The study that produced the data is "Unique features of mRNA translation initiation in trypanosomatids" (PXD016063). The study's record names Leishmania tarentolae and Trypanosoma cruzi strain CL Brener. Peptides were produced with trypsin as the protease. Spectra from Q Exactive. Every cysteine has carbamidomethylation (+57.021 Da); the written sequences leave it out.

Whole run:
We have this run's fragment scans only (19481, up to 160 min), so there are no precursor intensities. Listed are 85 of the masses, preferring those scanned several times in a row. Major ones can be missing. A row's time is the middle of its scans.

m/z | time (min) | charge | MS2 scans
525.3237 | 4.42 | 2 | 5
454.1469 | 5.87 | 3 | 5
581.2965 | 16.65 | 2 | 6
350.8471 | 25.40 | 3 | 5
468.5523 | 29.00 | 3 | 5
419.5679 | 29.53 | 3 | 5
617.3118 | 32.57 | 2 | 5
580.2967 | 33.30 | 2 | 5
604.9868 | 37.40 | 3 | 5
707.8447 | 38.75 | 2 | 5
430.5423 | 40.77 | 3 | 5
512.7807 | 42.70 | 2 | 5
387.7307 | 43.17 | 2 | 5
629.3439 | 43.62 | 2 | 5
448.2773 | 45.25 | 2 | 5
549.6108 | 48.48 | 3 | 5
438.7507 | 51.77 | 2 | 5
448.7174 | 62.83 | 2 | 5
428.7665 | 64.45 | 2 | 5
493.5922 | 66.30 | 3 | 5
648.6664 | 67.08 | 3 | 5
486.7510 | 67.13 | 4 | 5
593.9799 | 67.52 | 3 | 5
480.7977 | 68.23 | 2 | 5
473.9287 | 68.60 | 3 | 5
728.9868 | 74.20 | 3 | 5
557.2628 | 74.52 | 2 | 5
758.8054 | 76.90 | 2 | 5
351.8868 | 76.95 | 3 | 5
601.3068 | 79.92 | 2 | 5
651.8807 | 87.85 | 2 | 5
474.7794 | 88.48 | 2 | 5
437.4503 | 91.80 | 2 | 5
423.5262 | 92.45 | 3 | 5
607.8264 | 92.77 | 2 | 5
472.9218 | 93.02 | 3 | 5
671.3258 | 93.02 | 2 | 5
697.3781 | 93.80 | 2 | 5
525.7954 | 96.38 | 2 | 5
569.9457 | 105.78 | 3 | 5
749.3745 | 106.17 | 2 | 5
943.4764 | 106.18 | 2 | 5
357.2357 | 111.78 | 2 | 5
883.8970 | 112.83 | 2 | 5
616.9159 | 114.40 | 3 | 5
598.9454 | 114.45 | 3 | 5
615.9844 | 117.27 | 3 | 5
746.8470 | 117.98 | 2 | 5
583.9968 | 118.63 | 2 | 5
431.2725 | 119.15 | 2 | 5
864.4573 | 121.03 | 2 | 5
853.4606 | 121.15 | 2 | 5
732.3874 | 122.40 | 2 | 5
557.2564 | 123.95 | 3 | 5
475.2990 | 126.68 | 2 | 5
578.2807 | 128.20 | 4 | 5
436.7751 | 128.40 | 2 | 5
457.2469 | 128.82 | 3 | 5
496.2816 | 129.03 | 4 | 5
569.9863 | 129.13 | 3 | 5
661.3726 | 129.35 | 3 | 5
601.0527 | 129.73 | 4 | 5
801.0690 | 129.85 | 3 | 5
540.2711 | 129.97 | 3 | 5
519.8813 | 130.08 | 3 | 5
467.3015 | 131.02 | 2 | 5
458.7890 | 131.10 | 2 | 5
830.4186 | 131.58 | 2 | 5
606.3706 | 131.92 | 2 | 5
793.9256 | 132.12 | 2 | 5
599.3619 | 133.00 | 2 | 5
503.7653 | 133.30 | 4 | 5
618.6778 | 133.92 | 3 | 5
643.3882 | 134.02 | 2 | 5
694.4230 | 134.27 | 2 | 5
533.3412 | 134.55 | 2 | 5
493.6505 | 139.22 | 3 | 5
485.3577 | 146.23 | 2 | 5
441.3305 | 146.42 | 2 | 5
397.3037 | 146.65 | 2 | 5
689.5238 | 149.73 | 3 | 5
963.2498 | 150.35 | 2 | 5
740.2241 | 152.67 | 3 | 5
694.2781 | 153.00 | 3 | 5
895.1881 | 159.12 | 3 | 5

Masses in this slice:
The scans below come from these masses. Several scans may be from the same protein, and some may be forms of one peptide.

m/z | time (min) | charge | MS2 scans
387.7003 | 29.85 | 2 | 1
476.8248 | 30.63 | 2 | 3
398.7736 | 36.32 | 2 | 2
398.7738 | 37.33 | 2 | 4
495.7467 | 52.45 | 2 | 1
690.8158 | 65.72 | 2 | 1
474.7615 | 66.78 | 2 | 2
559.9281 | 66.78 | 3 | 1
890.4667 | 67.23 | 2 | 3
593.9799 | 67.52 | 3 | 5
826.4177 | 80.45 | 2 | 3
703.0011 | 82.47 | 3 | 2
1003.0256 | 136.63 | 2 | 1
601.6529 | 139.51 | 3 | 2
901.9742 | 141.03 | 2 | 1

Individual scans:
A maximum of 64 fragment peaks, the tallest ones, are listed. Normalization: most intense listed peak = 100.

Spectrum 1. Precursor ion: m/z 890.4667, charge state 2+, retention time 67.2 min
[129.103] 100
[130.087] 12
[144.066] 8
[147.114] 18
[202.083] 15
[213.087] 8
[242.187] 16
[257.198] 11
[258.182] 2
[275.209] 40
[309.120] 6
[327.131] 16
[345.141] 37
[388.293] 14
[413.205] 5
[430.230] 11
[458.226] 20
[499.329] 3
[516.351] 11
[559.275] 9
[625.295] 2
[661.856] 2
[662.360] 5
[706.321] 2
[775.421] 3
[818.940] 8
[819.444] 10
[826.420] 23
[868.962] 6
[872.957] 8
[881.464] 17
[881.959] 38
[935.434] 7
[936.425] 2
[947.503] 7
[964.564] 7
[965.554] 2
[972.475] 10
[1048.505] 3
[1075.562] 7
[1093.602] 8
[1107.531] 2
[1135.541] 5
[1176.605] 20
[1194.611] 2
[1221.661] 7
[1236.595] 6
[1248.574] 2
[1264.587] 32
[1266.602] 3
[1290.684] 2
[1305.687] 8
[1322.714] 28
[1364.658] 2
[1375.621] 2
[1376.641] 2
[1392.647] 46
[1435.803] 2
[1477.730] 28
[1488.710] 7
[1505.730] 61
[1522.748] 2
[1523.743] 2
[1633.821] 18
Fragment matches: y1-H2O at 129.103, y1-NH3 at 130.087, b1 at 144.066, y1 at 147.114, internal SN at 202.083, b2-H2O at 213.087, internal LK at 242.187, y2-H2O at 257.198, y2-NH3 at 258.182, y2 at 275.209, b3-H2O at 327.131, b3 at 345.141, y3 at 388.293, a4 at 430.230, b4 at 458.226, y4-NH3 at 499.329, y4 at 516.351, b5 at 559.275, y10++ at 661.856, y12++ at 775.421, y13++ at 818.940, y13++ M+1 at 819.444, precursor-H2O++ at 881.464, precursor-NH3++ at 881.959, y7 at 964.564, b8 at 972.475, y8 at 1093.602, b9 at 1135.541, y9 at 1221.661, a10 at 1236.595, b10 at 1264.587, y10-NH3 at 1305.687, y10 at 1322.714, a11 at 1364.658, b11-NH3 at 1375.621, b11 at 1392.647, y11 at 1435.803, a12 at 1477.730, b12-NH3 at 1488.710, b12 at 1505.730, b13 at 1633.821
Peptide: (ac)-TSNITQERYEQLKK, 99%

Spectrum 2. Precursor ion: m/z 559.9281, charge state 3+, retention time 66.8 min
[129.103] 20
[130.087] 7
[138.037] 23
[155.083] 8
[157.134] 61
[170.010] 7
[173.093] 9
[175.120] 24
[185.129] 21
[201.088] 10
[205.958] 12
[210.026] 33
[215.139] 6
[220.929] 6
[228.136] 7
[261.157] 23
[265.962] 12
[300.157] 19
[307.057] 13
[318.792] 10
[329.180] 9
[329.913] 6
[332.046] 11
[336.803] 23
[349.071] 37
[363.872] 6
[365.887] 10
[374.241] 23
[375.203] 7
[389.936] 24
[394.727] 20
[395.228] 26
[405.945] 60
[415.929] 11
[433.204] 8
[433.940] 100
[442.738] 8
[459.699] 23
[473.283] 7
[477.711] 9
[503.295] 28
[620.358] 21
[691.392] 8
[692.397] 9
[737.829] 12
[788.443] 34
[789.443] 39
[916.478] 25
Fragment matches: none
Peptide: not identified

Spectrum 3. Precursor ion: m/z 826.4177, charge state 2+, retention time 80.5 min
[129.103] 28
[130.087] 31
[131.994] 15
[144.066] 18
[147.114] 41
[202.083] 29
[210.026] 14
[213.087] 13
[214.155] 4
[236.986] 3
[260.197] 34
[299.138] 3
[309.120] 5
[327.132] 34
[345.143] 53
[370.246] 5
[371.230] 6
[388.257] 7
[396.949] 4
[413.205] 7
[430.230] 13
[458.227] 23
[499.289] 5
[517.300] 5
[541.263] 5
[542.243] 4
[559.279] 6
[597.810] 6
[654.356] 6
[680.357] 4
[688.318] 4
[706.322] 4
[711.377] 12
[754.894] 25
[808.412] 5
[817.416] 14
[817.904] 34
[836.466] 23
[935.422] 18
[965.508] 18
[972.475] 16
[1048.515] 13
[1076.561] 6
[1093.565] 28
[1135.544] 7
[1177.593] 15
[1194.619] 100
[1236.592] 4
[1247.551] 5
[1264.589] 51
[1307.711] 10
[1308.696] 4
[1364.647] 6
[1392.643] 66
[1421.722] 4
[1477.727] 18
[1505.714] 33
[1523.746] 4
Against scan 1, this peptide measures about 128.10 Da lighter. The peaks in common include scan 1's b4, b5, b8, b9, b10, b11, b12 and y1. Moved by the same mass: scan 1's y3 to 260.197 (y2 here), y4 to 388.257 (y3 here), y7 to 836.466 (y6 here), y8 to 965.508 (y7 here), y9 to 1093.565 (y8 here).
Fragment matches: y1-H2O at 129.103, y1-NH3 at 130.087, b1 at 144.066, y1 at 147.114, internal SN at 202.083, b2-H2O at 213.087, y2 at 260.197, b3-H2O at 327.132, b3 at 345.143, y3-H2O at 370.246, y3-NH3 at 371.230, y3 at 388.257, a4 at 430.230, b4 at 458.227, y4-H2O at 499.289, y4 at 517.300, b5-H2O at 541.263, b5-NH3 at 542.243, b5 at 559.279, y9++ at 597.810, y10++ at 654.356, y5 at 680.357, b11-NH3++ at 688.318, y11++ at 711.377, y12++ at 754.894, precursor-H2O++ at 817.416, precursor-NH3++ at 817.904, y6 at 836.466, y7 at 965.508, b8 at 972.475, y8 at 1093.565, b9 at 1135.544, y9-NH3 at 1177.593, y9 at 1194.619, a10 at 1236.592, b10-NH3 at 1247.551, b10 at 1264.589, y10 at 1307.711, a11 at 1364.647, b11 at 1392.643, a12 at 1477.727, b12 at 1505.714
Peptide: (ac)-TSNITQERYEQLK, 99%

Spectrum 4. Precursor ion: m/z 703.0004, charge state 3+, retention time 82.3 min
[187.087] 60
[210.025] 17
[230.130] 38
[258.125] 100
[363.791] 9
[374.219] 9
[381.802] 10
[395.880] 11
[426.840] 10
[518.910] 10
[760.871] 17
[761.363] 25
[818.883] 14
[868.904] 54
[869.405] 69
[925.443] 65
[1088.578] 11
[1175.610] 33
Fragment matches: a2 at 230.130, b2 at 258.125, y3 at 374.219, y14++ at 760.871, y16++ at 868.904, y16++ M+1 at 869.405, y17++ at 925.443, y10 at 1088.578, y11 at 1175.610
Peptide: AWITDCGQSSGAKLEEAQR, 90%

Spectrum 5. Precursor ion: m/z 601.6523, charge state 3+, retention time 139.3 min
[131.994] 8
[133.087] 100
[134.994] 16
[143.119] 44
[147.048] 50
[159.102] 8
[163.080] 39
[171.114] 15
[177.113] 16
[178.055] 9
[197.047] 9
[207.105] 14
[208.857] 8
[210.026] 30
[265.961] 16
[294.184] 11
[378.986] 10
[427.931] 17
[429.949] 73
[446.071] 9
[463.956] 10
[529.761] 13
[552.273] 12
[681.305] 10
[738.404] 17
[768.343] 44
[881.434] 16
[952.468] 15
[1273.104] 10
Fragment matches: a2 at 143.119, b2 at 171.114, y2 at 294.184, y4 at 552.273, y5 at 681.305, b7 at 738.404, y6 at 768.343, y7 at 881.434, y8 at 952.468
Peptide: GLEIDPLLALSEEEFK, 99%

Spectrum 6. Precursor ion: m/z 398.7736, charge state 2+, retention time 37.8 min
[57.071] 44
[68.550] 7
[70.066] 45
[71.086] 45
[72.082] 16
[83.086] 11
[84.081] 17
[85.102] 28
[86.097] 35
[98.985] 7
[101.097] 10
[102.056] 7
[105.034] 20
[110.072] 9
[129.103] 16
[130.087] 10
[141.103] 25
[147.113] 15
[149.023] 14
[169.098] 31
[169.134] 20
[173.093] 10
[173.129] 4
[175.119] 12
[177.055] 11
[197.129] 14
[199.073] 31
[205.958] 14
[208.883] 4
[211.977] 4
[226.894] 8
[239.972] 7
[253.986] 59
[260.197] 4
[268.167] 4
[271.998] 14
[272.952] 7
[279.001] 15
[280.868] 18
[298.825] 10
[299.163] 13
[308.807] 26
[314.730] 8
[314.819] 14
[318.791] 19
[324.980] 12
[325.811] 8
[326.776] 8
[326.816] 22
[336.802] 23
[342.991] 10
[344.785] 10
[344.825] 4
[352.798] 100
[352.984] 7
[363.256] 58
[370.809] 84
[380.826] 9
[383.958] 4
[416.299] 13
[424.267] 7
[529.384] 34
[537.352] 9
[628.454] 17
Fragment matches: P immonium at 70.066, V immonium at 72.082, K-NH3 immonium at 84.081, L/I immonium at 86.097, a2 at 141.103, b2 at 169.098, y1 at 175.119, b3 at 268.167, y5++ at 314.730, y6++ at 363.256, y3 at 416.299, y4 at 529.384, y5 at 628.454
Peptide: APVLLKR, 95%

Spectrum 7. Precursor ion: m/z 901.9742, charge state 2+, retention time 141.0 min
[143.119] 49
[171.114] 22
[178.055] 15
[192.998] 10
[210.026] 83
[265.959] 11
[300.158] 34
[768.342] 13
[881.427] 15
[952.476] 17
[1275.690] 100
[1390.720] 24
The same neutral mass as scan 5, at another charge, but 2 min later. Recurring here: scan 5's b2, y6, y7 and y8.
Fragment matches: a2 at 143.119, b2 at 171.114, b3 at 300.158, y6 at 768.342, y7 at 881.427, y8 at 952.476, y11 at 1275.690, y12 at 1390.720
Peptide: GLEIDPLLALSEEEFK, 90%

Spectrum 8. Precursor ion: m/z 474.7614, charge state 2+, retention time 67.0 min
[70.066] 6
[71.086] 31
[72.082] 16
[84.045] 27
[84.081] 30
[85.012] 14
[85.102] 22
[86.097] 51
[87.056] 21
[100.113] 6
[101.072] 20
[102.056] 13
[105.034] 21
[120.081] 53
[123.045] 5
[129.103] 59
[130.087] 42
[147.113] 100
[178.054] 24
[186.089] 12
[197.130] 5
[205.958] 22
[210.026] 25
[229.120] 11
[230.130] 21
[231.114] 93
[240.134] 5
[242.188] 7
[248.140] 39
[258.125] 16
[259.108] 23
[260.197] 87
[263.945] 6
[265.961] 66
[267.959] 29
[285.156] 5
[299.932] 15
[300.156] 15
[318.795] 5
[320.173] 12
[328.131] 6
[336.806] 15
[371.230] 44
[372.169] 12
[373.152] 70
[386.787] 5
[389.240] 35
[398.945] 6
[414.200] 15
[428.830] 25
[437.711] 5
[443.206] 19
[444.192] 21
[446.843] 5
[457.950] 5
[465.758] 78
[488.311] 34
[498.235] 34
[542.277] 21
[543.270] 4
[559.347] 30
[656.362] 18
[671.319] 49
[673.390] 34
Fragment matches: V immonium at 72.082, E-H2O immonium at 84.045, K-NH3 immonium at 84.081, L/I immonium at 86.097, N immonium at 87.056, a1 at 101.072, E immonium at 102.056, F immonium at 120.081, y1-H2O at 129.103, y1-NH3 at 130.087, y1 at 147.113, internal NA at 186.089, internal VE at 229.120, y2-H2O at 242.188, a2 at 248.140, b2-H2O at 258.125, b2-NH3 at 259.108, y2 at 260.197, internal NAV at 285.156, internal AVE at 300.156, y3-H2O at 371.230, b3-H2O at 372.169, b3-NH3 at 373.152, y3 at 389.240, internal NAVE at 414.200, b4-H2O at 443.206, b4-NH3 at 444.192, precursor-H2O++ at 465.758, y4 at 488.311, b5-H2O at 542.277, y5 at 559.347, y6-NH3 at 656.362, b6-H2O at 671.319, y6 at 673.390
Peptide: QFNAVEIK, 99%

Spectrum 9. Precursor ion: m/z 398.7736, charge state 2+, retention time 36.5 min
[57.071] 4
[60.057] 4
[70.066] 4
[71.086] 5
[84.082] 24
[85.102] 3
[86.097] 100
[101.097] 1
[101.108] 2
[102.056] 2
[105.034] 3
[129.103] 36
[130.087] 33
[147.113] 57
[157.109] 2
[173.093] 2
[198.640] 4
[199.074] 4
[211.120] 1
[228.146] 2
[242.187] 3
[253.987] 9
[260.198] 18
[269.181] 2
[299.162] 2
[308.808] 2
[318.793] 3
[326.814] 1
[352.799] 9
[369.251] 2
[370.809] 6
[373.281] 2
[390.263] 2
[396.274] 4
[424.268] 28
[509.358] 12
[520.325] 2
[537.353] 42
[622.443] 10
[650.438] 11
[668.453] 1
Fragment matches: P immonium at 70.066, K-NH3 immonium at 84.082, L/I immonium at 86.097, K immonium at 101.108, y1-H2O at 129.103, y1-NH3 at 130.087, y1 at 147.113, b2-NH3 at 211.120, b2 at 228.146, y2-H2O at 242.187, y2 at 260.198, b5++ at 269.181, y3 at 373.281, precursor-NH3++ at 390.263, a4 at 396.274, b4 at 424.268, a5 at 509.358, b5-NH3 at 520.325, b5 at 537.353, a6 at 622.443, b6 at 650.438
Peptide: RAPVLLK, 95%

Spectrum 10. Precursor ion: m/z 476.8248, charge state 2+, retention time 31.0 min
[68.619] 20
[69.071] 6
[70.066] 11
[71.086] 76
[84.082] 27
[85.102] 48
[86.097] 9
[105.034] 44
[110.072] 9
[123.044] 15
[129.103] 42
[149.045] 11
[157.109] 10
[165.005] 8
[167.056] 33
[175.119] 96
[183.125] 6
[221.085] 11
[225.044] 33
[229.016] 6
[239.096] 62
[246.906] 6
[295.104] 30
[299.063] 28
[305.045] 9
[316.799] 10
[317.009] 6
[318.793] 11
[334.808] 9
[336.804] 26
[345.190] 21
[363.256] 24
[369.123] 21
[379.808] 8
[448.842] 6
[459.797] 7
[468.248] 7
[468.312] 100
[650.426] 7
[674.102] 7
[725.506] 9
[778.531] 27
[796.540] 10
Fragment matches: P immonium at 70.066, K-NH3 immonium at 84.082, L/I immonium at 86.097, y1-H2O at 157.109, y1 at 175.119, y6++ at 363.256, precursor-NH3++ at 468.312, y6 at 725.506, b7 at 778.531, y7 at 796.540
Peptide: RAPVLLKR, 95%

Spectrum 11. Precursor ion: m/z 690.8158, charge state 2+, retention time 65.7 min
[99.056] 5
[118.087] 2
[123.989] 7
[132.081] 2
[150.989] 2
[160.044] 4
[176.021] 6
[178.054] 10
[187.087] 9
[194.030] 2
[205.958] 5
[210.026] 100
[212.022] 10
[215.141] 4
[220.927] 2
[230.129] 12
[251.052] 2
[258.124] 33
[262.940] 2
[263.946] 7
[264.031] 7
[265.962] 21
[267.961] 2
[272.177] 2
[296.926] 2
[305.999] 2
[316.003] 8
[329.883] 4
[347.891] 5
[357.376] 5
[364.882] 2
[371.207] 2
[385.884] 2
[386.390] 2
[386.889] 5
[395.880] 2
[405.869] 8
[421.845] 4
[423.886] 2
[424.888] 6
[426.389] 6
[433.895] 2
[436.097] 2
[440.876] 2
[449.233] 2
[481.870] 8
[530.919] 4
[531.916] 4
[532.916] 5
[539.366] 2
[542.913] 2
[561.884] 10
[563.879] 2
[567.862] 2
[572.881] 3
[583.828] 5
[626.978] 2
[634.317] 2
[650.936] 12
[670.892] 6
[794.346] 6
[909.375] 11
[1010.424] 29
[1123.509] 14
Fragment matches: a2 at 230.129, b2 at 258.124, b3 at 371.207, y5 at 449.233, y7 at 634.317, y8 at 794.346, y9 at 909.375, y10 at 1010.424, y11 at 1123.509
Peptide: AWITDCGQSSGAK, 99%

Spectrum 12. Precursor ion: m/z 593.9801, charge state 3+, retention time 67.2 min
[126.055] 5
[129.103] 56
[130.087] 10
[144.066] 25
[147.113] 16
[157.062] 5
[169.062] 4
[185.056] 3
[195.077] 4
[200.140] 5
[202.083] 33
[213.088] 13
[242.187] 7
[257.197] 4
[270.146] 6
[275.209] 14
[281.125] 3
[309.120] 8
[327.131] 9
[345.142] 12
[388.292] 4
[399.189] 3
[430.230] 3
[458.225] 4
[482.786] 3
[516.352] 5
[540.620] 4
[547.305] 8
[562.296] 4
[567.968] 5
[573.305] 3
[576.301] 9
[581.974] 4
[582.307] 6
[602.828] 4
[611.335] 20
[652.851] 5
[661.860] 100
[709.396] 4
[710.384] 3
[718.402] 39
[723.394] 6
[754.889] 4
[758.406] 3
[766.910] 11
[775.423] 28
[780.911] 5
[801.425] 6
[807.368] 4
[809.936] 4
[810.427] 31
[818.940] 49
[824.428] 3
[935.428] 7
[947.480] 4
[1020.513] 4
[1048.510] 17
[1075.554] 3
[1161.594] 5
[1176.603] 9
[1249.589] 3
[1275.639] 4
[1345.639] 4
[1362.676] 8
Same neutral mass as scan 1, at another charge and at about the same time. Recurring here: that scan's b4, y1, y2, y3, y4, y10++, y12++ and y13++.
Fragment matches: y1-H2O at 129.103, y1-NH3 at 130.087, b1 at 144.066, y1 at 147.113, internal SN at 202.083, b2-H2O at 213.088, internal LK at 242.187, y2-H2O at 257.197, y2 at 275.209, b3-H2O at 327.131, b3 at 345.142, y3 at 388.292, a4 at 430.230, b4 at 458.225, y7++ at 482.786, y4 at 516.352, y8++ at 547.305, y9-NH3++ at 602.828, y9++ at 611.335, y10-H2O++ at 652.851, y10++ at 661.860, y11-H2O++ at 709.396, y11++ at 718.402, y12-NH3++ at 766.910, y12++ at 775.423, y13-H2O++ at 809.936, y13-NH3++ at 810.427, y13++ at 818.940
Peptide: (ac)-TSNITQERYEQLKK, 99%

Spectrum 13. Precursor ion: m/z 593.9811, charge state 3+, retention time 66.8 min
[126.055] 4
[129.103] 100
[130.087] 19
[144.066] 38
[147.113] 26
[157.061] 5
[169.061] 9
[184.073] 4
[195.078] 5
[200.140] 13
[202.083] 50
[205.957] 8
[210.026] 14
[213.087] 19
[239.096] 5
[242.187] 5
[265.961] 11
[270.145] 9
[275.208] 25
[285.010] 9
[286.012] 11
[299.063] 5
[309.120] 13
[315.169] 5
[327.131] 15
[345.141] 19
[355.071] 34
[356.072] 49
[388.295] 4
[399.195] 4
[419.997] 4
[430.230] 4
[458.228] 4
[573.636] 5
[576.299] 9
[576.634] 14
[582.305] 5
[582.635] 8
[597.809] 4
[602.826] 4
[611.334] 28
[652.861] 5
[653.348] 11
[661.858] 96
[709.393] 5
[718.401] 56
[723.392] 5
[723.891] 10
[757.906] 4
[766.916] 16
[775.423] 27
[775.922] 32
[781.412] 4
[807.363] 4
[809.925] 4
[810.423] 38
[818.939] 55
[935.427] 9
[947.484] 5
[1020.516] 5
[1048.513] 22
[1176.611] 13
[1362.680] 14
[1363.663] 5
The same neutral mass as scan 1, in a different charge state and at about the same time. Recurring here: scan 1's b3, b4, y1, y2, y3, y10++, y12++ and y13++.
Fragment matches: y1-H2O at 129.103, y1-NH3 at 130.087, b1 at 144.066, y1 at 147.113, internal SN-H2O at 184.073, internal SN at 202.083, b2-H2O at 213.087, internal LK at 242.187, y2 at 275.208, internal SNI at 315.169, b3-H2O at 327.131, b3 at 345.141, y3 at 388.295, a4 at 430.230, b4 at 458.228, y9-NH3++ at 602.826, y9++ at 611.334, y10-NH3++ at 653.348, y10++ at 661.858, y11-H2O++ at 709.393, y11++ at 718.401, y12-NH3++ at 766.916, y12++ at 775.423, y12++ M+1 at 775.922, y13-H2O++ at 809.925, y13-NH3++ at 810.423, y13++ at 818.939
Peptide: (ac)-TSNITQERYEQLKK, 99%

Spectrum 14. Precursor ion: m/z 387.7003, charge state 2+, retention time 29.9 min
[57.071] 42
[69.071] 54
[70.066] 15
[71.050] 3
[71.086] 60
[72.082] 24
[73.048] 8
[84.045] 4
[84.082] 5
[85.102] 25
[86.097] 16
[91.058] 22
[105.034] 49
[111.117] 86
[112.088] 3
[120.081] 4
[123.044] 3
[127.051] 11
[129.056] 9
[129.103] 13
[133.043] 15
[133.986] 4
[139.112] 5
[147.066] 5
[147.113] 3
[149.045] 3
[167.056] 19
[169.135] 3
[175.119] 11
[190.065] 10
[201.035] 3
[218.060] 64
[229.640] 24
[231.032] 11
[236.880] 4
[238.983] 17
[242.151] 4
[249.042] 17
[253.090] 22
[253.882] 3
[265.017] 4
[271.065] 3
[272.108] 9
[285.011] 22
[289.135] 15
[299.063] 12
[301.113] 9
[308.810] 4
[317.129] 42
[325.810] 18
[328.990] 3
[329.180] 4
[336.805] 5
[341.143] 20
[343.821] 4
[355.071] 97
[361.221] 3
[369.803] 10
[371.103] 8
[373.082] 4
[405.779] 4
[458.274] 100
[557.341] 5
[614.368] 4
Fragment matches: P immonium at 70.066, V immonium at 72.082, R-NH3 immonium at 112.088, a1 at 133.043, y1 at 175.119, a2 at 190.065, b2 at 218.060, y4++ at 229.640, a3 at 289.135, b3 at 317.129, y3 at 361.221, y4 at 458.274, y5 at 557.341, y6 at 614.368
Peptide: CGVPVSR, 95%

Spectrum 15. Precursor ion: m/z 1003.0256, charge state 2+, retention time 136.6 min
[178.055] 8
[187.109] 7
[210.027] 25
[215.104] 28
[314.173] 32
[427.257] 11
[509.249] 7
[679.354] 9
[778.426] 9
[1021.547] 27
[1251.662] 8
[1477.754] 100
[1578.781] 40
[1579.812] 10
Fragment matches: a2 at 187.109, b2 at 215.104, b3 at 314.173, b4 at 427.257, y4 at 509.249, y6 at 679.354, y7 at 778.426, y10 at 1021.547, y12 at 1251.662, y14 at 1477.754
Peptide: DVVITPEMVGSVVGIYNGR, 99%

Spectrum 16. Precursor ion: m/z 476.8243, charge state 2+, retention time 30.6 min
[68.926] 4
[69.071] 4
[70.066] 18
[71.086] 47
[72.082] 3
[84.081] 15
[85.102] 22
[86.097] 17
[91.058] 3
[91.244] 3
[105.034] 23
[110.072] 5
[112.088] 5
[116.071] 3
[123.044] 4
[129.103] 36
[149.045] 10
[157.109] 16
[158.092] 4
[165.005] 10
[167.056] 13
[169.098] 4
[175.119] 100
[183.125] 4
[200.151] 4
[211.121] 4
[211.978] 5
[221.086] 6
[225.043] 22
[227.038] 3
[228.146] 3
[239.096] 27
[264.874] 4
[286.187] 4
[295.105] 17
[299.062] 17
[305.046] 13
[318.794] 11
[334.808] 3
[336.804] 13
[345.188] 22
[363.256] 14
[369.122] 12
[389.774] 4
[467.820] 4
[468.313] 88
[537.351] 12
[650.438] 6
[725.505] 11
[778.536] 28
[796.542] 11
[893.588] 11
Same precursor as scan 10 and at about the same time. Shared peaks include scan 10's b7, y1, y6, y6++ and y7.
Fragment matches: P immonium at 70.066, V immonium at 72.082, K-NH3 immonium at 84.081, L/I immonium at 86.097, R-NH3 immonium at 112.088, y1-H2O at 157.109, y1-NH3 at 158.092, internal AP at 169.098, y1 at 175.119, a2 at 200.151, b2-NH3 at 211.121, b2 at 228.146, y2-NH3 at 286.187, y6++ at 363.256, b7++ at 389.774, precursor-H2O++ at 467.820, precursor-NH3++ at 468.313, b5 at 537.351, b6 at 650.438, y6 at 725.505, b7 at 778.536, y7 at 796.542
Peptide: RAPVLLKR, 98%

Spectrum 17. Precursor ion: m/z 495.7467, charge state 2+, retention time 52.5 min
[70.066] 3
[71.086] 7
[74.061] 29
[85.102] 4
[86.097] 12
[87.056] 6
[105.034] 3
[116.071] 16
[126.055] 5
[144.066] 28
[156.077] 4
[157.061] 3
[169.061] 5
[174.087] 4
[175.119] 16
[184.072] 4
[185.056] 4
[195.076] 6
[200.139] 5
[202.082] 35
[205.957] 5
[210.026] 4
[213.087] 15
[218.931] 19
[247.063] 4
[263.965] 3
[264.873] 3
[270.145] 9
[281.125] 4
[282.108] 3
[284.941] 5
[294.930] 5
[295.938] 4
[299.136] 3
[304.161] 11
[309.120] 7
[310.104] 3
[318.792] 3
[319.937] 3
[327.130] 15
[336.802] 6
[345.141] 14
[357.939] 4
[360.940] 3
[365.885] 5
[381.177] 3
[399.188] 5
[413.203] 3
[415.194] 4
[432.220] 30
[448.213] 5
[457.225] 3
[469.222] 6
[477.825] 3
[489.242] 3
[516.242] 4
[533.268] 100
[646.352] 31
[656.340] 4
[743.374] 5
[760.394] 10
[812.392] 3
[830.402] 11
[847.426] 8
Relative to scan 3, this peptide measures about 661.34 Da lighter. Recurring here: that scan's b1 and b3. Moved by the same mass: that scan's y6 to 175.119 (y1 here), y7 to 304.161 (y2 here), y8 to 432.220 (y3 here), y9 to 533.268 (y4 here).
Fragment matches: T immonium at 74.061, L/I immonium at 86.097, N immonium at 87.056, a1 at 116.071, b1 at 144.066, internal SN-CO at 174.087, y1 at 175.119, internal SN-H2O at 184.072, internal SN at 202.082, b2-H2O at 213.087, y2 at 304.161, b3-H2O at 327.130, b3 at 345.141, y3-NH3 at 415.194, y3 at 432.220, y4-NH3 at 516.242, y4 at 533.268, y5 at 646.352, y6-NH3 at 743.374, y6 at 760.394, y7-NH3 at 830.402, y7 at 847.426
Peptide: (ac)-TSNITQER, 99%

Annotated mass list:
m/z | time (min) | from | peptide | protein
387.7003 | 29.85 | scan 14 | CGVPVSR | Peptidyl-prolyl cis-trans isomerase (Q4DFL3)
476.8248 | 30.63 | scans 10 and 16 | RAPVLLKR | 40S ribosomal protein S15, putative (Q4DGZ5)
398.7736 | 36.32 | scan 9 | RAPVLLK | 40S ribosomal protein S15, putative (Q4DGZ5)
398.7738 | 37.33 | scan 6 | APVLLKR | 40S ribosomal protein S15, putative (Q4DGZ5)
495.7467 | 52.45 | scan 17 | (ac)-TSNITQER | 40S ribosomal protein S15, putative (Q4DGZ5)
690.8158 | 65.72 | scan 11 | AWITDCGQSSGAK | Peptidyl-prolyl cis-trans isomerase (Q4DFL3)
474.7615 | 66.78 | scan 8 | QFNAVEIK | 40S ribosomal protein S15, putative (Q4DGZ5)
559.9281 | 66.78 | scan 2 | not assigned | -
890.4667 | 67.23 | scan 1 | (ac)-TSNITQERYEQLKK | 40S ribosomal protein S15, putative (Q4DGZ5)
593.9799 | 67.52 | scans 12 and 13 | (ac)-TSNITQERYEQLKK | 40S ribosomal protein S15, putative (Q4DGZ5)
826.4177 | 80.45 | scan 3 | (ac)-TSNITQERYEQLK | 40S ribosomal protein S15, putative (Q4DGZ5)
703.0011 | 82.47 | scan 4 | AWITDCGQSSGAKLEEAQR | Peptidyl-prolyl cis-trans isomerase (Q4DFL3)
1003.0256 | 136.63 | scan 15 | DVVITPEMVGSVVGIYNGR | 40S ribosomal protein S15, putative (Q4DGZ5)
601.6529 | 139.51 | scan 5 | GLEIDPLLALSEEEFK | 40S ribosomal protein S15, putative (Q4DGZ5)
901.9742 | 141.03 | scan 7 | GLEIDPLLALSEEEFK | 40S ribosomal protein S15, putative (Q4DGZ5)

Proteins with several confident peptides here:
- Scans 1, 3, 5, 6, 7, 8, 9, 10, 12, 13, 15, 16 and 17: 9 peptides of 40S ribosomal protein S15, putative (Tc00.1047053511809.130, Q4DGZ5, Trypanosoma cruzi). These scans cover residues 2-15, 26-41, 59-66 and 89-115 of its 152 residues.
- Scans 4, 11 and 14: 3 peptides of Peptidyl-prolyl cis-trans isomerase (Tc00.1047053508323.94, Q4DFL3, Trypanosoma cruzi). These scans cover residues 182-207 of its 231 residues.